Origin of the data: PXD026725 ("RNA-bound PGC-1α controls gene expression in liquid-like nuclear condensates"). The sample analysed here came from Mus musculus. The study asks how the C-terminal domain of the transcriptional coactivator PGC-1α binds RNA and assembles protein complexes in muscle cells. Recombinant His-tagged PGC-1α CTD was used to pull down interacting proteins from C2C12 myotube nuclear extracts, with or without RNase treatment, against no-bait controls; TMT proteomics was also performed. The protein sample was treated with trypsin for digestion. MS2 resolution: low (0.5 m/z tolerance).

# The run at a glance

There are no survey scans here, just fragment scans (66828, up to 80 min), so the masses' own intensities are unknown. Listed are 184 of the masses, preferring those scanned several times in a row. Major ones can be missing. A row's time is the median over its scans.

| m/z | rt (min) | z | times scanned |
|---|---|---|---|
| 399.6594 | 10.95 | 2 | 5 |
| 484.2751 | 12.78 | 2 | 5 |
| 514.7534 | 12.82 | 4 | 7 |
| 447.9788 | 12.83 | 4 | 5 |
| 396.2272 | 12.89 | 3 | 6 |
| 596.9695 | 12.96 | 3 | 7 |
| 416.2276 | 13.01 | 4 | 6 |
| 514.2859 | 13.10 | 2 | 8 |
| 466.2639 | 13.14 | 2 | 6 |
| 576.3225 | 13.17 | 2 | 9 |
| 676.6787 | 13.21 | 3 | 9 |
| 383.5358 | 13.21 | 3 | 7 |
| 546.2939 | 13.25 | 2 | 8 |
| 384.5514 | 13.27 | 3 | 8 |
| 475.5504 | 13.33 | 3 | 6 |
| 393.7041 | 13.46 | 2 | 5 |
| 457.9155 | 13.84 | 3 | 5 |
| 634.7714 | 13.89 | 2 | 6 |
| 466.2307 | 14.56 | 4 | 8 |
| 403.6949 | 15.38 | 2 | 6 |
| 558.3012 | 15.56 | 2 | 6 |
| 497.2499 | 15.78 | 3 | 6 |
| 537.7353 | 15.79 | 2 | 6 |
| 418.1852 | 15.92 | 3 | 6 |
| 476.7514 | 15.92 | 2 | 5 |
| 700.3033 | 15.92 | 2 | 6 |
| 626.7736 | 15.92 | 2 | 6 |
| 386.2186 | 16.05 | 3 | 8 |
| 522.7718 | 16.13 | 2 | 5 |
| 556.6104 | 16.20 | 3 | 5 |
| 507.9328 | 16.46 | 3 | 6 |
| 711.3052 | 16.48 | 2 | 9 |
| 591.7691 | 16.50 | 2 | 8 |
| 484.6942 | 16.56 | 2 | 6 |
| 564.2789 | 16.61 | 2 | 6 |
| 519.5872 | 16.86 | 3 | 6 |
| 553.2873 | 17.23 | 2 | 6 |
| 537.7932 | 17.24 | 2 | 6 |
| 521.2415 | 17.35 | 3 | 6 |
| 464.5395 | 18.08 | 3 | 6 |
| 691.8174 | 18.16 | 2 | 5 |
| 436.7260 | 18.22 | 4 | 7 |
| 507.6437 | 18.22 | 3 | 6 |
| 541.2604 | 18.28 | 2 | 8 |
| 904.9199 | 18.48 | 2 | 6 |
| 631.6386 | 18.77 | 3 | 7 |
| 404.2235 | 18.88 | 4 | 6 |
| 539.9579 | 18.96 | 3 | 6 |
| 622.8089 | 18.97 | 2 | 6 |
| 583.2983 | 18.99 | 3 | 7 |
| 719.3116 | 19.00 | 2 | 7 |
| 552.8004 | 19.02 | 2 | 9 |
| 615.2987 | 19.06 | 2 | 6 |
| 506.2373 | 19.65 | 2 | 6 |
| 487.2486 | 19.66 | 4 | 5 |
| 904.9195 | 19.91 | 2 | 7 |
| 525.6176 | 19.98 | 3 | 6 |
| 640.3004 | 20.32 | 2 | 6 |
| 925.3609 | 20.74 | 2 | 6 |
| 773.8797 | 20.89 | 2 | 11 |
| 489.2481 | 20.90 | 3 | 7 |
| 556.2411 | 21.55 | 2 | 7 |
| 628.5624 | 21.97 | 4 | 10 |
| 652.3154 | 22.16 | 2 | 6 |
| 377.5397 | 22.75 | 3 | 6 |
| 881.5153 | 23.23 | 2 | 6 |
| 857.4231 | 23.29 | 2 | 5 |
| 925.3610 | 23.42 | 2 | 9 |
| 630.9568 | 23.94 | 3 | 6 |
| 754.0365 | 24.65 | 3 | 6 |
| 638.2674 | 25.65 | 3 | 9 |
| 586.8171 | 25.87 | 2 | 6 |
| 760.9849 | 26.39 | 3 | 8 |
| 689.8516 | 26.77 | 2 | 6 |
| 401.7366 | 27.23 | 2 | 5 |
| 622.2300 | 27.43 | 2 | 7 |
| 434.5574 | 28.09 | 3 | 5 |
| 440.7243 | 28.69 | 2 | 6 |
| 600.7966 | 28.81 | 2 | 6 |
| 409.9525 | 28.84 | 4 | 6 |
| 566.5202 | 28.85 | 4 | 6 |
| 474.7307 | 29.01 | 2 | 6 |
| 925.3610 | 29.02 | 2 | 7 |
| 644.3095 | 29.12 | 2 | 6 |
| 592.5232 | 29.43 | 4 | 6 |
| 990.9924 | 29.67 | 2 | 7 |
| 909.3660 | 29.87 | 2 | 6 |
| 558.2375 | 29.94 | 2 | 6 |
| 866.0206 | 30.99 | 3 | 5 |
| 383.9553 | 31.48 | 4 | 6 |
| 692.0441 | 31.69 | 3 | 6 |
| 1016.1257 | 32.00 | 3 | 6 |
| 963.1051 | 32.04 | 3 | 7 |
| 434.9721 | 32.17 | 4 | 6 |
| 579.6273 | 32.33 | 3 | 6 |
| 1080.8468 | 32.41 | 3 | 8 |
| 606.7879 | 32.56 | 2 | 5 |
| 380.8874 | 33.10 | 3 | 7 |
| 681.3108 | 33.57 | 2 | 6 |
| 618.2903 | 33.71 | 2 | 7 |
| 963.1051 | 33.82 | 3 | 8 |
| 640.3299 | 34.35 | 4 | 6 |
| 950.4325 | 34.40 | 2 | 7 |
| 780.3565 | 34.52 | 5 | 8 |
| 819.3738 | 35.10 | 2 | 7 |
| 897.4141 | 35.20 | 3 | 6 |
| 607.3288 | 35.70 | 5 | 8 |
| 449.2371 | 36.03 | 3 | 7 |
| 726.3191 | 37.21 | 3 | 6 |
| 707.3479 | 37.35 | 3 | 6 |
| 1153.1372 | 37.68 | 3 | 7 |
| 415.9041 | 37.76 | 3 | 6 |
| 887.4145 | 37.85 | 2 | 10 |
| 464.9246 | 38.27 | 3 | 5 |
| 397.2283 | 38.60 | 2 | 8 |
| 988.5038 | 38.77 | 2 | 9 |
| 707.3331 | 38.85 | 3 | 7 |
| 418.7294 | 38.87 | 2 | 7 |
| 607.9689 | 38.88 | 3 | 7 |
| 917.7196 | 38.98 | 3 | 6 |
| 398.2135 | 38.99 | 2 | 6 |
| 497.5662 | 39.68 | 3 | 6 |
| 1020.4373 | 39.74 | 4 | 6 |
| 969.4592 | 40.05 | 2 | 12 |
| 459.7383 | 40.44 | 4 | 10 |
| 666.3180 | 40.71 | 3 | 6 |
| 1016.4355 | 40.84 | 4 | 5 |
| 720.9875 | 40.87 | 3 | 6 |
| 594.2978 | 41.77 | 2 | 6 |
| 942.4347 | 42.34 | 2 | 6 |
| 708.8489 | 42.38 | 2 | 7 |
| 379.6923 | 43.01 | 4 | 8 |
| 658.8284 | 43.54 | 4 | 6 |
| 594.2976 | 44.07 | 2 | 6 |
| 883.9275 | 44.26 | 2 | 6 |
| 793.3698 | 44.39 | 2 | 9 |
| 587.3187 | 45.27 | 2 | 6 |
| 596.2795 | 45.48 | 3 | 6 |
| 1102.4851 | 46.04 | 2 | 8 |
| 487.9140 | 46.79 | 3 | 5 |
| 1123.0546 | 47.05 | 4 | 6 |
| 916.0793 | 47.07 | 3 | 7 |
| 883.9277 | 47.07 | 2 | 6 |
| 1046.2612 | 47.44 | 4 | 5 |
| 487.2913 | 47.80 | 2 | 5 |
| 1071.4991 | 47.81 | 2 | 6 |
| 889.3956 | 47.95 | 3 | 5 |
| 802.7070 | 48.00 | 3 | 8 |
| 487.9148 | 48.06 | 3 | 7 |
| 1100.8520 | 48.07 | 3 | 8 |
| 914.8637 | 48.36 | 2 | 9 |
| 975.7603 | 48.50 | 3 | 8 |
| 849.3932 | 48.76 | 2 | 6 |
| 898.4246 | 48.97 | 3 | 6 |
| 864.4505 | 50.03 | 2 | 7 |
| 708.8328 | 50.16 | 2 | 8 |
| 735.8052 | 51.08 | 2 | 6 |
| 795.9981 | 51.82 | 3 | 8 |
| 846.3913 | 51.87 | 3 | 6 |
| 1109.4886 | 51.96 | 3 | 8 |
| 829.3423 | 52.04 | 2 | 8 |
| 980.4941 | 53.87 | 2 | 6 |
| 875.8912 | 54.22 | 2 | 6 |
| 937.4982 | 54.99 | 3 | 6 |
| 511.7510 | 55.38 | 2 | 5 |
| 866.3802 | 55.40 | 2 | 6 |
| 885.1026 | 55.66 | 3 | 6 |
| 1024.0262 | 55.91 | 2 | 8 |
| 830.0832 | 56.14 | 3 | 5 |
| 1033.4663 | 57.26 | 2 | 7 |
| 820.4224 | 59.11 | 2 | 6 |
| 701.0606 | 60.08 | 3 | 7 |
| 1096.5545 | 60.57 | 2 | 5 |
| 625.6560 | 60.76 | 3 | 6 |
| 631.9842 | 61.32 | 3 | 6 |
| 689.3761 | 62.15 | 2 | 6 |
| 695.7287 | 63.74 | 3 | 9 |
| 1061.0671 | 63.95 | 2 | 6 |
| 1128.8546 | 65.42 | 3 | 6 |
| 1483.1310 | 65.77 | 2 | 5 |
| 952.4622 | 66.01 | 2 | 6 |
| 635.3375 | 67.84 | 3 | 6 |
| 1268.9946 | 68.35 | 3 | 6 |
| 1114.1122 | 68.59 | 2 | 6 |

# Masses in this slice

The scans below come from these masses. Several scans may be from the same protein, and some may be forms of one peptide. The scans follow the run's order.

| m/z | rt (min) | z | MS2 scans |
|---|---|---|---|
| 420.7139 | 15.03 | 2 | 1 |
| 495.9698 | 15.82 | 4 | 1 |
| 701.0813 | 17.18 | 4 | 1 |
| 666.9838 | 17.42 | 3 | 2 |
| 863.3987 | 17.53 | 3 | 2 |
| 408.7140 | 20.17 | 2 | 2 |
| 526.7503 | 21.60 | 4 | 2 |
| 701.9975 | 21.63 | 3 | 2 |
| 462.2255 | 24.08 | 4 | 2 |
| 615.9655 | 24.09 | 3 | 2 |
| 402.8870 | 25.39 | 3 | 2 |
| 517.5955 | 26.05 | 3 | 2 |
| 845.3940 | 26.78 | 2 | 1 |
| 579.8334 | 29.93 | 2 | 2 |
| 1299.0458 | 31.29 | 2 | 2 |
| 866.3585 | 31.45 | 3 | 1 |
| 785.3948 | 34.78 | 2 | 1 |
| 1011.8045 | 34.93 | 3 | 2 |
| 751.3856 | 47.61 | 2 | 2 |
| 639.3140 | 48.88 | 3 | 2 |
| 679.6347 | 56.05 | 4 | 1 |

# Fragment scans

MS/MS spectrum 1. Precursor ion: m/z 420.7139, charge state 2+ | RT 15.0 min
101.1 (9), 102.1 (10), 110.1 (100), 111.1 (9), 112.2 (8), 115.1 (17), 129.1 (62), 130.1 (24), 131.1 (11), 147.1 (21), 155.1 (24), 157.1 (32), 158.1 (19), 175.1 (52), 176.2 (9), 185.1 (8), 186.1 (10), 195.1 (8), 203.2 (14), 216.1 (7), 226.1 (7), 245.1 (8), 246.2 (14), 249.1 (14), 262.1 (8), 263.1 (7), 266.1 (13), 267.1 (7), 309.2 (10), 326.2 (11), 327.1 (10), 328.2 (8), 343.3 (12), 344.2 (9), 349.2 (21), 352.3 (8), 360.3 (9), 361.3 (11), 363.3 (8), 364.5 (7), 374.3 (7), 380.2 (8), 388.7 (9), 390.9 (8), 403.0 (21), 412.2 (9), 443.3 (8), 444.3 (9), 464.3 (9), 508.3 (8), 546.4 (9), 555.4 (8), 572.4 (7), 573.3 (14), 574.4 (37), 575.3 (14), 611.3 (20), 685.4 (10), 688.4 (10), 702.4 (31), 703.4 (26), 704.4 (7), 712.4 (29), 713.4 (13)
What each peak is:
mz,ion
175.1,y1 +R
262.1,y2 +S
464.3,y4 +DS
611.3,y5 +F
712.4,y6 +T
157.1,y1-18
245.1,y2-17
360.3,b3-17
101.1,a1
349.2,y3 or a3
713.4,y6 iso1
Top candidate: KTFDSSR (high, 99%)
Source protein: Zinc finger C2HC domain-containing protein 1A (Zc2hc1a, Q8BJH1)

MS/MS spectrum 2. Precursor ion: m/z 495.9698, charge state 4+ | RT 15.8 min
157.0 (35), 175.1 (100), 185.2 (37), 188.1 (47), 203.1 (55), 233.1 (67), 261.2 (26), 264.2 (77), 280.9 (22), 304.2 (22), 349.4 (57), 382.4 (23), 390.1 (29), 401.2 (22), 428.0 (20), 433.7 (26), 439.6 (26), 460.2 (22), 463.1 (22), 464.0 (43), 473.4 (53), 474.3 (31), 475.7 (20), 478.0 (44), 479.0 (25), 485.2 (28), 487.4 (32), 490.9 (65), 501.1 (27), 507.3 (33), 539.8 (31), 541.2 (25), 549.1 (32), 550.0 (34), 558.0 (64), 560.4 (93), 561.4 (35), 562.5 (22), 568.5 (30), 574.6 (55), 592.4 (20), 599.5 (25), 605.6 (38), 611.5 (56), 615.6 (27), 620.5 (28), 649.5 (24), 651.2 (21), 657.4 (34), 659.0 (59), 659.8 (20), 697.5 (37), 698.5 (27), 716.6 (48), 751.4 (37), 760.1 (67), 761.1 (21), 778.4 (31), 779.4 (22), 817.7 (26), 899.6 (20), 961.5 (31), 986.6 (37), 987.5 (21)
What each peak is:
mz,ion
175.1,y1 +R
473.4,y4 +GLK
560.4,y5 +S
280.9,y5^2
697.5,y6 +H
349.4,y6^2
899.6,y8 +SD
986.6,y9 +S
558.0,y10^2 +K
615.6,y11^2 +D
659.0,y12^2 +S
716.6,y13^2 +D
478.0,y13^3
760.1,y14^2 +S
507.3,y14^3
817.7,y15^2 +D
574.6,y16^3 +S
261.2,b2 +ME
463.1,b4 +SD
233.1,a2
561.4,y5 iso1
987.5,y9 iso1
Top candidate: MESDSDSDKSSDHSGLKR (high, 99%)
Source protein: Hepatoma-derived growth factor-related protein 2 (Hdgfl2, Q3UMU9)

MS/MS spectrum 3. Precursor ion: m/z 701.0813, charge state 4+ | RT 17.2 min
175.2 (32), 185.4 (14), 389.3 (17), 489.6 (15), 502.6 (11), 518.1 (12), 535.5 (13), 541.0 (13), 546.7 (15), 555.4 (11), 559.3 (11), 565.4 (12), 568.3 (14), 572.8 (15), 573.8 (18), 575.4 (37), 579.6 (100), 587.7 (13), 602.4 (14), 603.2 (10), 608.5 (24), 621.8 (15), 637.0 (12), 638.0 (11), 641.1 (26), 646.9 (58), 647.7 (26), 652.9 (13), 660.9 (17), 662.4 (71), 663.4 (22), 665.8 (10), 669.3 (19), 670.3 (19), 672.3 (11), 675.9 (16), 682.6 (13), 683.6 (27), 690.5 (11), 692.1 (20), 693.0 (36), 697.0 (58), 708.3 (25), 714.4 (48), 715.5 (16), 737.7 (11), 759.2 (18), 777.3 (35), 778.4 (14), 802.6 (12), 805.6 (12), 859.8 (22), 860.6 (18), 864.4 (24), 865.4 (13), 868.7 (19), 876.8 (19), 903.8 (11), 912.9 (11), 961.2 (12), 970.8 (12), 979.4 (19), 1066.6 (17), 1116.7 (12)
What each peak is:
mz,ion
175.2,y1 +R
575.4,y5
662.4,y6 +S
777.3,y7 +D
864.4,y8 +S
979.4,y9 +D
1066.6,y10 +S
912.9,y18^2
868.7,b16^2
579.6,b16^3
646.9,b18^3 +SD
714.4,b20^3 +SD
389.3,y3 or y7^2
663.4,y6 iso1
778.4,y7 iso1
865.4,y8 iso1
Top candidate: GRRPKPERPPSTSSSDSDSDSGEVDR (high, 99%)
Source protein: Hepatoma-derived growth factor-related protein 2 (Hdgfl2, Q3UMU9)

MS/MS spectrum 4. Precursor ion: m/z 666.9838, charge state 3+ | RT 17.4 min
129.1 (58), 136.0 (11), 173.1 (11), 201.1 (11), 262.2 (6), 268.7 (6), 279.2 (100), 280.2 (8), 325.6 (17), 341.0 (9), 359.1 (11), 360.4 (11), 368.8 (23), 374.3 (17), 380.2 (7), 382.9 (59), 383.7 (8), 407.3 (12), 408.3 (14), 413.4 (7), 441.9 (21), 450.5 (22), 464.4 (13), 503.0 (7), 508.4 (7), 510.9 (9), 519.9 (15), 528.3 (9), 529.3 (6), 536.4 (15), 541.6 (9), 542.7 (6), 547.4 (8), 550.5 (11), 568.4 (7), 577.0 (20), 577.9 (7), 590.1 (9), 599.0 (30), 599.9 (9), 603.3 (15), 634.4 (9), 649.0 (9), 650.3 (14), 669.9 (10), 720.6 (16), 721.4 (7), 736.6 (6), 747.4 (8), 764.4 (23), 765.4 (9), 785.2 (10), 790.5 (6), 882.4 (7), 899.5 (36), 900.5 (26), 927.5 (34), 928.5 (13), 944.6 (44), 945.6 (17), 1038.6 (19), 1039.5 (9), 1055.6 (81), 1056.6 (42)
What each peak is:
mz,ion
262.2,y2 +SR
547.4,y4 +RE
790.5,y6 +KD
550.5,y9^2 +PPD
599.0,y10^2 +P
634.4,y11^2 +A
720.6,y13^2 +TA
785.2,y14^2 +E
201.1,b2 +AE
882.4,b9-18
441.9,b9-18^2
173.1,a2
Top candidate: AEETETAAPPPDKDRESR (high, 99%)
Source protein: Serine/threonine-protein phosphatase 4 regulatory subunit 2 (Ppp4r2, Q0VGB7)

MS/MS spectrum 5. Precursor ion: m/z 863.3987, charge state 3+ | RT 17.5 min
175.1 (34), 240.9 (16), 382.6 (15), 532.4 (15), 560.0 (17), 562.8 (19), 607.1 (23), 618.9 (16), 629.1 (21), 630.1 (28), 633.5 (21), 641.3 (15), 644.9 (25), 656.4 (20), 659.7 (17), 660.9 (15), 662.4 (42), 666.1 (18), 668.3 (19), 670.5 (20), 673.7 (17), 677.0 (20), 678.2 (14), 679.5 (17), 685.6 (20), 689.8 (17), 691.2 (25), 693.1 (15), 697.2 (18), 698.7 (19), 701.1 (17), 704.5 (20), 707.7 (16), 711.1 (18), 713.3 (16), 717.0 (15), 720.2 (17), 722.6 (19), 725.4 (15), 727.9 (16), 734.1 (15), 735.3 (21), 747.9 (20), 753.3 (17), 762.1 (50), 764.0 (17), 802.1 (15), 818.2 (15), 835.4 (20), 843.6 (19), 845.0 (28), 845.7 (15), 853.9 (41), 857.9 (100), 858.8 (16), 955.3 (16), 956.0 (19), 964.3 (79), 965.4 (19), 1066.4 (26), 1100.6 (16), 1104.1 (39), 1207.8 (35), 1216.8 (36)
Compared with scan 3, the neutral mass is about 213.12 Da lighter. Recurring here: scan 3's y1, y6 and y10. Shifted by that mass, divided by the ion's charge: that scan's b16^2 to 762.1 (b14^2 here).
What each peak is:
mz,ion
175.1,y1 +R
662.4,y6
1066.4,y10
1104.1,y21^2
1216.8,y23^2 +PK
704.5,b13^2
762.1,b14^2 +D
964.3,b18^2
691.2,b20^3 +SG
1100.6,b21^2 +E
1207.8,b23^2 +VD
843.6,b7-18
853.9,b16-18^2
Top candidate: RPKPERPPSTSSSDSDSDSGEVDR (fairly high, 90%)
Source protein: Hepatoma-derived growth factor-related protein 2 (Hdgfl2, Q3UMU9)

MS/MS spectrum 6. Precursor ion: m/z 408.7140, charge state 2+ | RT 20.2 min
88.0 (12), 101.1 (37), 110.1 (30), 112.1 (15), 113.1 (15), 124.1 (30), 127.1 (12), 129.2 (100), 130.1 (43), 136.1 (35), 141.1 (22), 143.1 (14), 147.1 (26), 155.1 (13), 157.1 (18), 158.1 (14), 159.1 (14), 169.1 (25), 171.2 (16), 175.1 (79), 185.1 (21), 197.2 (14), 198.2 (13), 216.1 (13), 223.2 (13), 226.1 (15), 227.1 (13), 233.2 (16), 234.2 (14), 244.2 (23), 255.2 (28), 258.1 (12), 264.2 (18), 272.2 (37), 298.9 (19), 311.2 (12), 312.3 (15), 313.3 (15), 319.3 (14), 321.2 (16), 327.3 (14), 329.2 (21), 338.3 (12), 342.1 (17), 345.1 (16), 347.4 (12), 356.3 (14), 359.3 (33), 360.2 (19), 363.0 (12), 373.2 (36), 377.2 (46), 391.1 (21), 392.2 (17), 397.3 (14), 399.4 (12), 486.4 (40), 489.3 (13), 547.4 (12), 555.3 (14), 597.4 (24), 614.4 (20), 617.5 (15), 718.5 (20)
What each peak is: -
Top candidate: unassigned

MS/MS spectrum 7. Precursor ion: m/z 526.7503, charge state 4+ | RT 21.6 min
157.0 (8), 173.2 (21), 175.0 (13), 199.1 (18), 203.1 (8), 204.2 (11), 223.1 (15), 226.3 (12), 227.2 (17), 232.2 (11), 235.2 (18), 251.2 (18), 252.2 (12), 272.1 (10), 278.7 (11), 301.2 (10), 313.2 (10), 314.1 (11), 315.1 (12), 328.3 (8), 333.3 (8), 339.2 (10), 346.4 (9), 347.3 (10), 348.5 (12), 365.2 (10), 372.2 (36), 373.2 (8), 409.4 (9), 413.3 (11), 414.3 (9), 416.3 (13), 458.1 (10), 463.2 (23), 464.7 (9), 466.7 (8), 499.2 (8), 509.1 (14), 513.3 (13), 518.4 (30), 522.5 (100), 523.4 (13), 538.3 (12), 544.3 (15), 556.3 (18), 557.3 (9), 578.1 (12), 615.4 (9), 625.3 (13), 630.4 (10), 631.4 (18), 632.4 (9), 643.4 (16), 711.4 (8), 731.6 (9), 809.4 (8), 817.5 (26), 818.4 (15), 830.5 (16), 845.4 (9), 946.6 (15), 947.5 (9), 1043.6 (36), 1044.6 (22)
What each peak is:
mz,ion
204.2,y2 +GK
333.3,y3 +E
518.4,y5 +GK
631.4,y6 +L
817.5,y8 +GE
409.4,y8^2
946.6,y9 +E
1043.6,y10 +P
630.4,y12^2 +SE
731.6,y14^2 +SD
372.2,b4
235.2,b5^2 +P
556.3,b6 +S
278.7,b6^2
643.4,b7 +S
845.4,b9 +SD
466.7,b10^2 +S
538.3,b6-18
615.4,a7
373.2,b4 iso1
632.4,y6 iso1
947.5,y9 iso1
1044.6,y10 iso1
Top candidate: GRGTPSSSDSEPEGELGKEGK (high, 99%)
Source protein: Hepatoma-derived growth factor-related protein 2 (Hdgfl2, Q3UMU9)

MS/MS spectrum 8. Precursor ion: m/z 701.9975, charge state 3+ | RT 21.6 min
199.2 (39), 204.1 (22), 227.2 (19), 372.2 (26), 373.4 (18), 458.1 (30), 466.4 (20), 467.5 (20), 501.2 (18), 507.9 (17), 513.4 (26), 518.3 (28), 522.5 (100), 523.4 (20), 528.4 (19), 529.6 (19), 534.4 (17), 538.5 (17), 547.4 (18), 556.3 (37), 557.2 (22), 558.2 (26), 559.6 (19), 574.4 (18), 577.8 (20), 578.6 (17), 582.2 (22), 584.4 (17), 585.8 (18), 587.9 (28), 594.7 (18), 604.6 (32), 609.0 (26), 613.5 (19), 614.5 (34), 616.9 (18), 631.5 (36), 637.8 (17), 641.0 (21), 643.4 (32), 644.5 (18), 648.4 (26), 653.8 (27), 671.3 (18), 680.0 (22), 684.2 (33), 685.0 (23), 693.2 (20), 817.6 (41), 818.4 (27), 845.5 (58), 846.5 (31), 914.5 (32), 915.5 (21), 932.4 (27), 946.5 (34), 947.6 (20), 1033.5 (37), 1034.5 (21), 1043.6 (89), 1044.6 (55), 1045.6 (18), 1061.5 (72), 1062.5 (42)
Same neutral mass as scan 7, in a different charge state and at about the same time. Shared peaks include that scan's b7, b9, y2, y5, y6, y8, y9 and y10.
What each peak is:
mz,ion
204.1,y2 +GK
518.3,y5 +GKE
631.5,y6 +L
817.6,y8 +GE
946.5,y9 +E
1043.6,y10 +P
522.5,y10^2
372.2,b4
556.3,b6 +PS
643.4,b7 +S
845.5,b9 +SD
932.4,b10 +S
1061.5,b11 +E
846.5,b9 iso1
947.6,y9 iso1
1044.6,y10 iso1
1062.5,b11 iso1
Top candidate: GRGTPSSSDSEPEGELGKEGK (high, 99%)
Source protein: Hepatoma-derived growth factor-related protein 2 (Hdgfl2, Q3UMU9)

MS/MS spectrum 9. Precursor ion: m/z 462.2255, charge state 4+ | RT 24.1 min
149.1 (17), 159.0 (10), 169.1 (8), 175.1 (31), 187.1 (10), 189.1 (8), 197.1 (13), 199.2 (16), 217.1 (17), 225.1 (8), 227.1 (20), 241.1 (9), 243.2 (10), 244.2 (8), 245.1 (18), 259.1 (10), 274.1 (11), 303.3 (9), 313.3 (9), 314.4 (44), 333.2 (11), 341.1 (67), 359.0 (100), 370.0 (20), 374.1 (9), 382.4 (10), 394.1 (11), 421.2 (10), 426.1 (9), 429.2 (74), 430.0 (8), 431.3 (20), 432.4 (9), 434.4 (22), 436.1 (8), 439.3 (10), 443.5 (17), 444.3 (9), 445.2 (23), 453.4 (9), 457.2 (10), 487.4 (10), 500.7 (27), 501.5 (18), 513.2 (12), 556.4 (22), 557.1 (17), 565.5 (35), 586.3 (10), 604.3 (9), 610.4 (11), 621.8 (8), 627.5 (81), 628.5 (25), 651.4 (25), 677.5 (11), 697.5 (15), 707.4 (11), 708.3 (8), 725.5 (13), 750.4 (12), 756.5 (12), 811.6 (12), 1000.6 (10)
What each peak is:
mz,ion
175.1,y1 +R
303.3,y2 +K
431.3,y3 +K
627.5,y5 +PV
314.4,y5^2
756.5,y6 +E
1000.6,y8 +DE
500.7,y8^2
565.5,y9^2 +E
621.8,y10^2 +L
604.3,b7
359.0,b8^2 +L
457.2,b6-18
586.3,b7-18
610.4,b12^2 or y5-17
628.5,y5 iso1
Top candidate: GGSSGEELEDEEPVKKR (high, 99%)
Source protein: Hepatoma-derived growth factor-related protein 2 (Hdgfl2, Q3UMU9)

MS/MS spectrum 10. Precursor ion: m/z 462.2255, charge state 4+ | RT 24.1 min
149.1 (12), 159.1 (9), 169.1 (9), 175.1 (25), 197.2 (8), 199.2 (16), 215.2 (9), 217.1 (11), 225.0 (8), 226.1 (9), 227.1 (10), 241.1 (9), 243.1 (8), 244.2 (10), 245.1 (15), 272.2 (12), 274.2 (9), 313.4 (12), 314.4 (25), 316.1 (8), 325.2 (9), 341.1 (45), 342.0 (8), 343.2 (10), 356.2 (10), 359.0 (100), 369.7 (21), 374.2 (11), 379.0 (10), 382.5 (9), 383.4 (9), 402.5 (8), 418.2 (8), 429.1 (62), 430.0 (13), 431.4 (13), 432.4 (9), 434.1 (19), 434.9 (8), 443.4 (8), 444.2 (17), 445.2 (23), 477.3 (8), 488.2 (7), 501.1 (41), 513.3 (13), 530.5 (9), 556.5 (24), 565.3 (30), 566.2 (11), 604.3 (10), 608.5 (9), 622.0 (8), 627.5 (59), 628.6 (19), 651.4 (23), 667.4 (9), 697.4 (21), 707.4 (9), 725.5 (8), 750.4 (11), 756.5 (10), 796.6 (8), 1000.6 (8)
Same precursor as scan 9 and at about the same time. The peaks in common include scan 9's y1, y3, y5, y5^2, y6, y8, y9^2 and y10^2.
What each peak is:
mz,ion
175.1,y1 +R
431.4,y3 +KK
530.5,y4 +V
627.5,y5 +P
314.4,y5^2
756.5,y6 +E
379.0,y6^2
443.4,y7^2 +E
1000.6,y8 +D
565.3,y9^2 +E
622.0,y10^2 +L
604.3,b7
359.0,b8^2 +L
501.1,y8^2 or y12^3
628.6,y5 iso1
Top candidate: GGSSGEELEDEEPVKKR (high, 99%)
Source protein: Hepatoma-derived growth factor-related protein 2 (Hdgfl2, Q3UMU9)

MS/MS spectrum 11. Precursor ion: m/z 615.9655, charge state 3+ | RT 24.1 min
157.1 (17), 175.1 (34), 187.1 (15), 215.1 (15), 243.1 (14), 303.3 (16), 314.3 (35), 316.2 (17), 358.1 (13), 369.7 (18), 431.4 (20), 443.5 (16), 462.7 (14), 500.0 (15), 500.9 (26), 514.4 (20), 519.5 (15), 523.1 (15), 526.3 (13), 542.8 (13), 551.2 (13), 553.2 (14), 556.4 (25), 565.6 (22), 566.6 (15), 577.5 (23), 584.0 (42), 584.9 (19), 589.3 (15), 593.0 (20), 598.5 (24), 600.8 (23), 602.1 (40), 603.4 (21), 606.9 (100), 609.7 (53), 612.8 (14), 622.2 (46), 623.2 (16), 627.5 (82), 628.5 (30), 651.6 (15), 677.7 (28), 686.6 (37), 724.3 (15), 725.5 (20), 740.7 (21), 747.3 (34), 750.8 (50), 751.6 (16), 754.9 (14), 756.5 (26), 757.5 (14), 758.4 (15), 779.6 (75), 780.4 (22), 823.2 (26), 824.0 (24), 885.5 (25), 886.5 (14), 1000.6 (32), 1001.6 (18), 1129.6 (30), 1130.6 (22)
Same neutral mass as scan 9, at another charge and at about the same time. The peaks in common include scan 9's y3, y5, y5^2, y6, y8, y8^2, y9^2 and y10^2.
What each peak is:
mz,ion
175.1,y1 +R
303.3,y2 +K
431.4,y3 +K
627.5,y5 +PV
314.3,y5^2
756.5,y6 +E
885.5,y7 +E
443.5,y7^2
1000.6,y8 +D
500.9,y8^2
1129.6,y9 +E
565.6,y9^2
622.2,y10^2 +L
686.6,y11^2 +E
750.8,y12^2 +E
779.6,y13^2 +G
823.2,y14^2 +S
628.5,y5 iso1
757.5,y6 iso1
886.5,y7 iso1
1001.6,y8 iso1
1130.6,y9 iso1
Top candidate: GGSSGEELEDEEPVKKR (high, 99%)
Source protein: Hepatoma-derived growth factor-related protein 2 (Hdgfl2, Q3UMU9)

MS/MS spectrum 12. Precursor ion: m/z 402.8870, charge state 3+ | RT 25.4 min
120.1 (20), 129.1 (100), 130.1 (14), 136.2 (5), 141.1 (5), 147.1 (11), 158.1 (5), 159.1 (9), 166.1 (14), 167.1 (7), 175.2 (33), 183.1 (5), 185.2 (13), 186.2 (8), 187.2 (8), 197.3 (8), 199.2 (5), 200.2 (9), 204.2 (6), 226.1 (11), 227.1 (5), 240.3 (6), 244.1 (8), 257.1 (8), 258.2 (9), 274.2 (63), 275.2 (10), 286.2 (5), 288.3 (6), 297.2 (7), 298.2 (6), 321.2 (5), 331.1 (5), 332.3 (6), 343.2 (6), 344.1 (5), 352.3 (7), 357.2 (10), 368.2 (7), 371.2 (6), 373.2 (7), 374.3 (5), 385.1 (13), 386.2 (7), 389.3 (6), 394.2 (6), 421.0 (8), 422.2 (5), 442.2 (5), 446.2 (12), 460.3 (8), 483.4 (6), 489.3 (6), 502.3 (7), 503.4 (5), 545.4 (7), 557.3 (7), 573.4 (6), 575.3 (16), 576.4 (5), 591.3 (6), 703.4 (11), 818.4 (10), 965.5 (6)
What each peak is:
mz,ion
175.2,y1 +R
274.2,y2 +V
446.2,y4 +GD
575.3,y5 +E
288.3,y5^2
703.4,y6 +K
352.3,y6^2
965.5,y8 +FD
483.4,y8^2
158.1,y1-17
557.3,y5-18
818.4,y7 or b7
120.1,immonium F
576.4,y5 iso1
Top candidate: LKFDKEGDVR (high, 99%)
Source protein: Serine/threonine-protein phosphatase 4 regulatory subunit 2 (Ppp4r2, Q0VGB7)

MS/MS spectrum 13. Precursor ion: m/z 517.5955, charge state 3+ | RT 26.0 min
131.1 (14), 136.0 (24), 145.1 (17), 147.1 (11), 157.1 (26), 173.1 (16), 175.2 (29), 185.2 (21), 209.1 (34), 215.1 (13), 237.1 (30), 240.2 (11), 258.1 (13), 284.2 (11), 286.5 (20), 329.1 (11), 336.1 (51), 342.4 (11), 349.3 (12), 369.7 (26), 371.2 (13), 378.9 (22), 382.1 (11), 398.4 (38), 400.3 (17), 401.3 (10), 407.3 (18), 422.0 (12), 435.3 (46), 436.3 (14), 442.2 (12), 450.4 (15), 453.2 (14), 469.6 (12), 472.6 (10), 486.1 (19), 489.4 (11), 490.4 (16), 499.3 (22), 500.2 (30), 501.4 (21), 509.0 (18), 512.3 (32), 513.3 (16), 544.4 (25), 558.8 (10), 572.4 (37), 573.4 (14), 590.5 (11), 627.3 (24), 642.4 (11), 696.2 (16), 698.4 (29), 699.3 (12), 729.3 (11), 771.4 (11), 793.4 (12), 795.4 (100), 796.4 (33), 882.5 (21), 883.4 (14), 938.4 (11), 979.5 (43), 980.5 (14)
What each peak is:
mz,ion
175.2,y1 +R
349.3,y3 +SS
512.3,y4 +Y
627.3,y5 +D
698.4,y6 +A
795.4,y7 +P
398.4,y7^2
882.5,y8 +S
979.5,y9 +P
490.4,y9^2
558.8,y10^2 +H
237.1,b2 +HV
336.1,b3 +V
435.3,b4 +V
572.4,b5 +H
378.9,b7^2 +PS
369.7,b7-18^2
209.1,a2
407.3,a4
544.4,a5
136.0,immonium Y
436.3,b4 iso1
573.4,b5 iso1
699.3,y6 iso1
796.4,y7 iso1
883.4,y8 iso1
980.5,y9 iso1
Top candidate: HVVVHPSPADYSSR (high, 99%)
Source protein: Ataxin-1 (Atxn1, P54254)

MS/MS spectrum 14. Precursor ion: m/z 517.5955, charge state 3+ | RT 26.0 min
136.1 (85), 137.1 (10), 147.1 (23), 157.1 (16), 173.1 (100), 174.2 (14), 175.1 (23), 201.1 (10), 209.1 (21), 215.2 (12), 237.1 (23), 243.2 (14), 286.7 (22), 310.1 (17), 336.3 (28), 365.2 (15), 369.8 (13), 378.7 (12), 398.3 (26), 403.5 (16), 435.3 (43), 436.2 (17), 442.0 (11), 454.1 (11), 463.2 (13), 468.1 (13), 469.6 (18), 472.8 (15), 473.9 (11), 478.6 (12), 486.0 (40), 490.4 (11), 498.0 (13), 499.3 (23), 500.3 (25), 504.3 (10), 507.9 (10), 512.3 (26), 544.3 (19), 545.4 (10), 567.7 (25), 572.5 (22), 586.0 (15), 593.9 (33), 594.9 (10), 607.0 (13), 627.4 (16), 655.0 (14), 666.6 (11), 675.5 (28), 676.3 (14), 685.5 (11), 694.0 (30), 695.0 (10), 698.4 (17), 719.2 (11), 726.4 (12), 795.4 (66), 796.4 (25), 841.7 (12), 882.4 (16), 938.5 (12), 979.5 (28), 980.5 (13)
Same precursor as scan 13 and at about the same time. Recurring here: that scan's y4, y5, y6, y7, y7^2, y8, y9 and y9^2.
What each peak is:
mz,ion
175.1,y1 +R
512.3,y4 +YSS
627.4,y5 +D
698.4,y6 +A
795.4,y7 +P
398.3,y7^2
882.4,y8 +S
442.0,y8^2
979.5,y9 +P
490.4,y9^2
237.1,b2 +HV
336.3,b3 +V
435.3,b4 +V
572.5,b5 +H
286.7,b5^2
378.7,b7^2 +PS
544.3,a5
136.1,immonium Y
436.2,b4 iso1
796.4,y7 iso1
980.5,y9 iso1
Top candidate: HVVVHPSPADYSSR (high, 99%)
Source protein: Ataxin-1 (Atxn1, P54254)

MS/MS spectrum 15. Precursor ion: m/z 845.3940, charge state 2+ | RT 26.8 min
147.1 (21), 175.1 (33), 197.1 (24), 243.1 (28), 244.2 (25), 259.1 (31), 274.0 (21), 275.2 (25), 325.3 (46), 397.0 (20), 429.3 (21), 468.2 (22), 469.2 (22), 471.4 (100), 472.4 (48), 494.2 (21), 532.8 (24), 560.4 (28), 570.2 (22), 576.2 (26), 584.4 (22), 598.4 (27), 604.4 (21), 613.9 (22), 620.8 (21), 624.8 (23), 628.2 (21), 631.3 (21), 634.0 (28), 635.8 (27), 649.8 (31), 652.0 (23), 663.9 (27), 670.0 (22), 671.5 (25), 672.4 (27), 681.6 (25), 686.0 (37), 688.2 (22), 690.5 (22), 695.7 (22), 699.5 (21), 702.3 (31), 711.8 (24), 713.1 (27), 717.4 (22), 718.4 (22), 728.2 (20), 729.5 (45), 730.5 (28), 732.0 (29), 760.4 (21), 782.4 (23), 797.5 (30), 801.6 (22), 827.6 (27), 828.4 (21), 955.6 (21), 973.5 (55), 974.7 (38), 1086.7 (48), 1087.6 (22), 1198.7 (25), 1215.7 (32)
Relative to scan 9, the neutral mass is about 156.10 Da lighter. Shared peaks include scan 9's b7. Shifted by that mass: that scan's y2 to 147.1 (y1 here), y3 to 275.2 (y2 here), y5 to 471.4 (y4 here).
What each peak is:
mz,ion
147.1,y1 +K
275.2,y2 +K
471.4,y4 +PV
729.5,y6 +EE
973.5,y8 +ED
1086.7,y9 +L
1215.7,y10 +E
604.4,b7
717.4,b8 +L
1198.7,y10-17
974.7,y8 iso1
1087.6,y9 iso1
Top candidate: GGSSGEELEDEEPVKK (high, 99%)
Source protein: Hepatoma-derived growth factor-related protein 2 (Hdgfl2, Q3UMU9)

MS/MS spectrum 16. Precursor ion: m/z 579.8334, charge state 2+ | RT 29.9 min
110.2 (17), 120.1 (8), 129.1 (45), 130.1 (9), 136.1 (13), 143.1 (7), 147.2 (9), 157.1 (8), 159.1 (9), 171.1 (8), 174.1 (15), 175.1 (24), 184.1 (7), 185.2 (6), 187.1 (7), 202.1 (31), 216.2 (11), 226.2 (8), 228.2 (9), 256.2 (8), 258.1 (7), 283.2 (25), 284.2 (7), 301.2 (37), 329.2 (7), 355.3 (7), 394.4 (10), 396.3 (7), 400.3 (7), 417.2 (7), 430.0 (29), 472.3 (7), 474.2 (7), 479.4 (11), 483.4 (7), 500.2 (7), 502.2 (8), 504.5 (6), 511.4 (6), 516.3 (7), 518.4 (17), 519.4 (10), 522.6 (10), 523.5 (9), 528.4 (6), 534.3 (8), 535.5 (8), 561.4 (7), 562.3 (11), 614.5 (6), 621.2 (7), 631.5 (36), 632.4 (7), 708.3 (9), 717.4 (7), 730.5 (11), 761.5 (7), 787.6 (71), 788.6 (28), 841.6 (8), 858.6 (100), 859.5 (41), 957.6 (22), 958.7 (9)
What each peak is:
mz,ion
175.1,y1 +R
417.2,y3 +NK
518.4,y4 +T
631.5,y5 +L
730.5,y6 +V
787.6,y7 +G
394.4,y7^2
858.6,y8 +A
430.0,y8^2
957.6,y9 +V
479.4,y9^2
202.1,b2 +NS
301.2,b3 +V
528.4,b6 +AGV
157.1,y1-18
400.3,y3-17
614.5,y5-17
841.6,y8-17
184.1,b2-18
283.2,b3-18
355.3,b4-17
511.4,b6-17
174.1,a2
632.4,y5 iso1
788.6,y7 iso1
859.5,y8 iso1
958.7,y9 iso1
Top candidate: NSVAGVLTNKR (high, 99%)
Source protein: Zinc finger C2HC domain-containing protein 1A (Zc2hc1a, Q8BJH1)

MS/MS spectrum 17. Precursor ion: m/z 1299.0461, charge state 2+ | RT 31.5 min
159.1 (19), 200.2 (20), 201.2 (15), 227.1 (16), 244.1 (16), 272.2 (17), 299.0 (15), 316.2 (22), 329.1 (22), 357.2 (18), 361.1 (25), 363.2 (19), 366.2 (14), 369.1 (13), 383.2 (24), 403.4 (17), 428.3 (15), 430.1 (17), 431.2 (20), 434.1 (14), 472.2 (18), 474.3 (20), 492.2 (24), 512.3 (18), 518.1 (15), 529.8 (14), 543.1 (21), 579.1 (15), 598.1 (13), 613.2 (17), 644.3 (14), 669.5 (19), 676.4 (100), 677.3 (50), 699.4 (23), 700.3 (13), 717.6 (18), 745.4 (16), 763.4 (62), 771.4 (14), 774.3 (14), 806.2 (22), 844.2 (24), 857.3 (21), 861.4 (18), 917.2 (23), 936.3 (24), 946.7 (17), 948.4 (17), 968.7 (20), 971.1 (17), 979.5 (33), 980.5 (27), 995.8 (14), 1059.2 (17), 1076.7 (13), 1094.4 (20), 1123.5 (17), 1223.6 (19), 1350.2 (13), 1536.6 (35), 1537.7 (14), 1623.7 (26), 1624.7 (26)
What each peak is:
mz,ion
363.2,y3 +SEK
492.2,y4 +E
676.4,y6 +PS
763.4,y7 +S
979.5,y9 +SE
1094.4,y10 +D
1223.6,y11 +E
1536.6,y14 +PSE
1623.7,y15 +S
159.1,b2 +AS
361.1,b4 +SD
474.3,b5 +L
745.4,y7-18
699.4,b7-18
771.4,b8-17
857.3,b9-18
677.3,y6 iso1
1537.7,y14 iso1
1624.7,y15 iso1
Top candidate: ASSDLDQASVSPSEEDSESPSESEK (high, 99%)
Source protein: Hepatoma-derived growth factor-related protein 2 (Hdgfl2, Q3UMU9)

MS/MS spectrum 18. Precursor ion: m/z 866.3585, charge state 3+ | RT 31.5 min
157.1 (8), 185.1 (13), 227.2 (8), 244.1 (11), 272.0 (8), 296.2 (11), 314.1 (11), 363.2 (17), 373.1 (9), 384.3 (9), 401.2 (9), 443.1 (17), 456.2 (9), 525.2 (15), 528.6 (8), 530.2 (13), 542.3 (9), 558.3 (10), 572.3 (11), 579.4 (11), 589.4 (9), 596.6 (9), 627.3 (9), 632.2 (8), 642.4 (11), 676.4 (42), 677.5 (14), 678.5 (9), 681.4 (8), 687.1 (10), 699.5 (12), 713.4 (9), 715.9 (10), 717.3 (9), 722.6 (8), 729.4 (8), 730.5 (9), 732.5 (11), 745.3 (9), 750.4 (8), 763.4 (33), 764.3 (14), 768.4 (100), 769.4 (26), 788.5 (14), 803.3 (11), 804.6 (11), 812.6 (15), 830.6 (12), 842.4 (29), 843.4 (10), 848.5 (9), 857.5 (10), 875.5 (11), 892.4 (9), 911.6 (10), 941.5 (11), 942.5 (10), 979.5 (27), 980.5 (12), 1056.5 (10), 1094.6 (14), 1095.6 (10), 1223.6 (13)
Same neutral mass as scan 17, at another charge and at about the same time. Recurring here: that scan's y3, y6, y7, y9, y10 and y11.
What each peak is:
mz,ion
363.2,y3 +SEK
579.4,y5 +SE
676.4,y6 +P
763.4,y7 +S
892.4,y8 +E
979.5,y9 +S
1094.6,y10 +D
1223.6,y11 +E
768.4,y14^2 +PSE
812.6,y15^2 +S
589.4,b6
717.3,b7 +Q
788.5,b8 +A
875.5,b9 +S
677.5,y6 iso1
764.3,y7 iso1
980.5,y9 iso1
1095.6,y10 iso1
Top candidate: ASSDLDQASVSPSEEDSESPSESEK (fairly high, 90%)
Source protein: Hepatoma-derived growth factor-related protein 2 (Hdgfl2, Q3UMU9)

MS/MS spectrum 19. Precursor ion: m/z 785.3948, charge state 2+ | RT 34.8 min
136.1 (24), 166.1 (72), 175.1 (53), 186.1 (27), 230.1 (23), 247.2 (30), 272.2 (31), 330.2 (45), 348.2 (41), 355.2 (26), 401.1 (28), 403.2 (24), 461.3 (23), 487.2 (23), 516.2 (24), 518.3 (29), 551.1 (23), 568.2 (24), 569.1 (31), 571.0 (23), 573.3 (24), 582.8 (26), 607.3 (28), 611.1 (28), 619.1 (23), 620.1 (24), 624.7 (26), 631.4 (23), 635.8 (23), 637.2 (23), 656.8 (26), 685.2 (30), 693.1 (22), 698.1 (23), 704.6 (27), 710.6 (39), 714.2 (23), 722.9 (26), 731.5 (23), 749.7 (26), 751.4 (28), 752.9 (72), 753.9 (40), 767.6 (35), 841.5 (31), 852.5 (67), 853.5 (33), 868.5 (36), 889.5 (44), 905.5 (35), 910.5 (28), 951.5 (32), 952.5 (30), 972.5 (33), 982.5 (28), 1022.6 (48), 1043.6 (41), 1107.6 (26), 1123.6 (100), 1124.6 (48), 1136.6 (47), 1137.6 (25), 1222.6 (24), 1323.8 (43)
What each peak is:
mz,ion
175.1,y1 +R
751.4,y7
852.5,y8 +T
951.5,y9 +V
1022.6,y10 +A
1123.6,y11 +T
1222.6,y12 +V
1323.8,y13 +T
247.2,b2 +VM[+15.9949]
348.2,b3 +T
272.2,y2-18
461.3,y4-17
230.1,b2-17
330.2,b3-18
853.5,y8 iso1
1124.6,y11 iso1
Top candidate: VM[+15.9949]TVTAVTTTATSDR (high, 98%)
Source protein: Hepatoma-derived growth factor-related protein 2 (Hdgfl2, Q3UMU9)

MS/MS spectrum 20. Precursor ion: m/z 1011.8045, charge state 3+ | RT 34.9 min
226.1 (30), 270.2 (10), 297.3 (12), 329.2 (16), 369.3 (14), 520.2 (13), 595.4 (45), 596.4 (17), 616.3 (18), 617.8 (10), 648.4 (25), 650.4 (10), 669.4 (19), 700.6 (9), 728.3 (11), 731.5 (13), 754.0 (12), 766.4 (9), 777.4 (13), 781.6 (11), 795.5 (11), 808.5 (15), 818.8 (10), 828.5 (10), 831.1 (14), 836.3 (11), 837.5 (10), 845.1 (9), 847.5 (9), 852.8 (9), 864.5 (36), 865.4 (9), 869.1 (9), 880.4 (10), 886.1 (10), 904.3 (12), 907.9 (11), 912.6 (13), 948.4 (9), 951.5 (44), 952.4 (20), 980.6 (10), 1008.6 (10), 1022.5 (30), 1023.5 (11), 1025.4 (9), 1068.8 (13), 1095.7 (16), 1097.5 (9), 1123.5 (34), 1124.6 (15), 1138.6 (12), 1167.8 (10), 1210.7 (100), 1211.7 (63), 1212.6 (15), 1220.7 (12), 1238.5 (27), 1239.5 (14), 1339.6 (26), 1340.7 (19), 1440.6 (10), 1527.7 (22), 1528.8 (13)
What each peak is:
mz,ion
520.2,y5
648.4,y6 +Q
777.4,y7 +E
864.5,y8 +S
951.5,y9 +S
1022.5,y10 +A
1123.5,y11 +T
1238.5,y12 +D
1339.6,y13 +T
1440.6,y14 +T
1527.7,y15 +S
912.6,y18^2 +PQA
270.2,b2 +LR
369.3,b3 +V
595.4,b5 +PE
1008.6,b10
1095.7,b11 +S
1210.7,b12 +D
754.0,b15^2 +PQA
731.5,b7-18
808.5,a8
980.6,a10
596.4,b5 iso1
865.4,y8 iso1
952.4,y9 iso1
1023.5,y10 iso1
1124.6,y11 iso1
1211.7,b12 iso1
1239.5,y12 iso1
1340.7,y13 iso1
1528.8,y15 iso1
Top candidate: LRVPEPGSTASDPQASTTDTASSEQSGNSR (high, 99%)
Source protein: Arginine vasopressin-induced protein 1 (Avpi1, Q9D7H4)

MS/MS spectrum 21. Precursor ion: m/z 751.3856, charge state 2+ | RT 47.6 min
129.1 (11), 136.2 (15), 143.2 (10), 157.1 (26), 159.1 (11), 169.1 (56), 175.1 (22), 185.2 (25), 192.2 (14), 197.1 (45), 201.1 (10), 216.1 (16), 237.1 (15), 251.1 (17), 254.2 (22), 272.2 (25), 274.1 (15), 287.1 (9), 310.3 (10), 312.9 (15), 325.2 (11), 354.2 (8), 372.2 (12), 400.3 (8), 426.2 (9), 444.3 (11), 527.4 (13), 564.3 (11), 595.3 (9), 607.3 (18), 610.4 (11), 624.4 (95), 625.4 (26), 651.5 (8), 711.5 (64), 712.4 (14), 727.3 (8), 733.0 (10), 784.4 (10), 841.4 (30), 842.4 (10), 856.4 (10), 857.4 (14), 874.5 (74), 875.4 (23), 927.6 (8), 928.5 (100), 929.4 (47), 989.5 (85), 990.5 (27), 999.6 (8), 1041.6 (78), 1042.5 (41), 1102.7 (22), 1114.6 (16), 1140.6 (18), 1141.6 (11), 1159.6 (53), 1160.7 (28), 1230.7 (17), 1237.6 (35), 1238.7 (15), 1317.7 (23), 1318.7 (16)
What each peak is:
mz,ion
175.1,y1 +R
527.4,y5
624.4,y6 +P
711.5,y7 +S
874.5,y8 +Y
989.5,y9 +D
1102.7,y10 +L
1159.6,y11 +G
1317.7,y13 +SA
185.2,b2 +AL
400.3,b5 +SAG
607.3,y6-17
857.4,y8-17
610.4,b7-18
372.2,a5
157.1,y1-18 or a2
254.2,b3-18 or y2-18
272.2,y2 or b3
325.2,b4-18 or y3-18
1230.7,y12 or b13
136.2,immonium Y
625.4,y6 iso1
712.4,y7 iso1
875.4,y8 iso1
990.5,y9 iso1
1160.7,y11 iso1
1318.7,y13 iso1
Top candidate: ALSAGLDYSPPSAPR (high, 99%)
Source protein: Ataxin-1 (Atxn1, P54254)

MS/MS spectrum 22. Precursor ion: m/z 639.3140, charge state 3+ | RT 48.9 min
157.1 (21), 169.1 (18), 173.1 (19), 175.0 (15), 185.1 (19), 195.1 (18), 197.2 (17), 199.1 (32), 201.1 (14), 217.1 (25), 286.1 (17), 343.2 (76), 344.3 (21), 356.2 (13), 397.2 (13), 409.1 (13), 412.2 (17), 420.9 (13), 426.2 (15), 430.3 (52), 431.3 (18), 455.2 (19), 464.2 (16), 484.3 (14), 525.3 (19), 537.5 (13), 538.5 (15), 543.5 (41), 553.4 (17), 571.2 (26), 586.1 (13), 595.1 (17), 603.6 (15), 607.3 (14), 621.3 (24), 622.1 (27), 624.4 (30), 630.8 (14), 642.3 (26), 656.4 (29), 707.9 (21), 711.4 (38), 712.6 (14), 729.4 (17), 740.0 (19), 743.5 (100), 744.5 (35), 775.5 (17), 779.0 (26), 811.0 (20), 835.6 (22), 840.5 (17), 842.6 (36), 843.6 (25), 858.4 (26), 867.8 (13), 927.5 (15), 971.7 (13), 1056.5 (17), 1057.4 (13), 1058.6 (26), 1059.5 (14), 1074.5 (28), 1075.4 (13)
What each peak is:
mz,ion
343.2,y3 +PVK
430.3,y4 +S
543.5,y5 +L
656.4,y6 +L
743.5,y7 +S
842.6,y8 +V
971.7,y9 +E
1058.6,y10 +S
195.1,b2 +GH
397.2,b4 +SD
199.1,b4^2
484.3,b5 +S
571.2,b6 +S
286.1,b6^2
642.3,b7 +A
729.4,b8 +S
858.4,b9 +E
1074.5,b11 +SE
630.8,b13^2 +VS
711.4,b8-18
420.9,b9-18^2
431.3,y4 iso1
744.5,y7 iso1
843.6,y8 iso1
1059.5,y10 iso1
1075.4,b11 iso1
Top candidate: GHSDSSASESEVSLLSPVK (high, 99%)
Source protein: Serine/threonine-protein phosphatase 4 regulatory subunit 2 (Ppp4r2, Q0VGB7)

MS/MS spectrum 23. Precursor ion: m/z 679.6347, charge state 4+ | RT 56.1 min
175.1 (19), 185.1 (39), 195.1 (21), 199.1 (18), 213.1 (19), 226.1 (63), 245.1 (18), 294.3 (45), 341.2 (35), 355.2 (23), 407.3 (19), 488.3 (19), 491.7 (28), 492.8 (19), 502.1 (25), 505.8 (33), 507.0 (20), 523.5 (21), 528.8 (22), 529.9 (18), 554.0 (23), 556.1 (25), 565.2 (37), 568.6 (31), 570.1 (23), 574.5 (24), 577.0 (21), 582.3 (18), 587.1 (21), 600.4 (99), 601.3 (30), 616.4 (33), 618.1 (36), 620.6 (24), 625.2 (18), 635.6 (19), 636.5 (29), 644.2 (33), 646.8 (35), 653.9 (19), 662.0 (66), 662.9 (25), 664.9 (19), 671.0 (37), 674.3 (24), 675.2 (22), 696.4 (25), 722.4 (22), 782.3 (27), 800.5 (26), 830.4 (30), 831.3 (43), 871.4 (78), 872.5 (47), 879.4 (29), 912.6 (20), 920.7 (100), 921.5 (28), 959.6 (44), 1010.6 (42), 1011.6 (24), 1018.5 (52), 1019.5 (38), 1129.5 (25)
What each peak is:
mz,ion
600.4,y5
1010.6,y9
570.1,y10^2 +K
782.3,y14^2
879.4,y16^2 +PP
959.6,b8
528.8,b9^2 +P
582.3,y5-18
696.4,y6-17
830.4,b7 or y15^2
601.3,y5 iso1
1011.6,y9 iso1
Top candidate: KLEKSEDEPPLTLPKPSLIPQEVK (fairly high, 90%)
Source protein: Ataxin-1 (Atxn1, P54254)

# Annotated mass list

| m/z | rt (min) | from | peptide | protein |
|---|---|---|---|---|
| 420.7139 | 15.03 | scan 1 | KTFDSSR | Zc2hc1a |
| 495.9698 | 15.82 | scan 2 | MESDSDSDKSSDHSGLKR | Hdgfl2 |
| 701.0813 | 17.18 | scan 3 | GRRPKPERPPSTSSSDSDSDSGEVDR | Hdgfl2 |
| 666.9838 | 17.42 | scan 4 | AEETETAAPPPDKDRESR | Ppp4r2 |
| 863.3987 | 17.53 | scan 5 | RPKPERPPSTSSSDSDSDSGEVDR | Hdgfl2 |
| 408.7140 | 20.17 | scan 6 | unassigned | - |
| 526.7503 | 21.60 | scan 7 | GRGTPSSSDSEPEGELGKEGK | Hdgfl2 |
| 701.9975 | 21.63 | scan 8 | GRGTPSSSDSEPEGELGKEGK | Hdgfl2 |
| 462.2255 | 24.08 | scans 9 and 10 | GGSSGEELEDEEPVKKR | Hdgfl2 |
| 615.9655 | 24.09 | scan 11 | GGSSGEELEDEEPVKKR | Hdgfl2 |
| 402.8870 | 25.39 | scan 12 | LKFDKEGDVR | Ppp4r2 |
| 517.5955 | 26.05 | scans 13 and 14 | HVVVHPSPADYSSR | Atxn1 |
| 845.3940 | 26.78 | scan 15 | GGSSGEELEDEEPVKK | Hdgfl2 |
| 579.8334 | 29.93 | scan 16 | NSVAGVLTNKR | Zc2hc1a |
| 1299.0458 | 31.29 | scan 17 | ASSDLDQASVSPSEEDSESPSESEK | Hdgfl2 |
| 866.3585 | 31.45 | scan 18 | ASSDLDQASVSPSEEDSESPSESEK | Hdgfl2 |
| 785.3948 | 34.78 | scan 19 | VM[+15.9949]TVTAVTTTATSDR | Hdgfl2 |
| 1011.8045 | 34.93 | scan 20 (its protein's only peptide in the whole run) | LRVPEPGSTASDPQASTTDTASSEQSGNSR | Avpi1 (rests on one peptide) |
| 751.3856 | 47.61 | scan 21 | ALSAGLDYSPPSAPR | Atxn1 |
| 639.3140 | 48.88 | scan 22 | GHSDSSASESEVSLLSPVK | Ppp4r2 |
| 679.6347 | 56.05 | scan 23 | KLEKSEDEPPLTLPKPSLIPQEVK | Atxn1 |

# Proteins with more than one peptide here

- Scans 1 and 16: 2 peptides of Zinc finger C2HC domain-containing protein 1A (Zc2hc1a, Q8BJH1). These scans cover residues 47-53 and 250-260 of its 324 residues.
- Scans 2, 3, 5, 7, 8, 9, 10, 11, 15, 17, 18 and 19: 8 peptides of Hepatoma-derived growth factor-related protein 2 (Hdgfl2, Q3UMU9). These scans cover residues 125-157, 173-197, 291-316, 364-380 and 386-406 of its 669 residues.
- Scans 4, 12 and 22: 3 peptides of Serine/threonine-protein phosphatase 4 regulatory subunit 2 (Ppp4r2, Q0VGB7). These scans cover residues 211-229, 248-257 and 273-290 of its 417 residues.
- Scans 13, 14, 21 and 23: 3 peptides of Ataxin-1 (Atxn1, P54254). These scans cover residues 79-93, 336-349 and 757-780 of its 791 residues.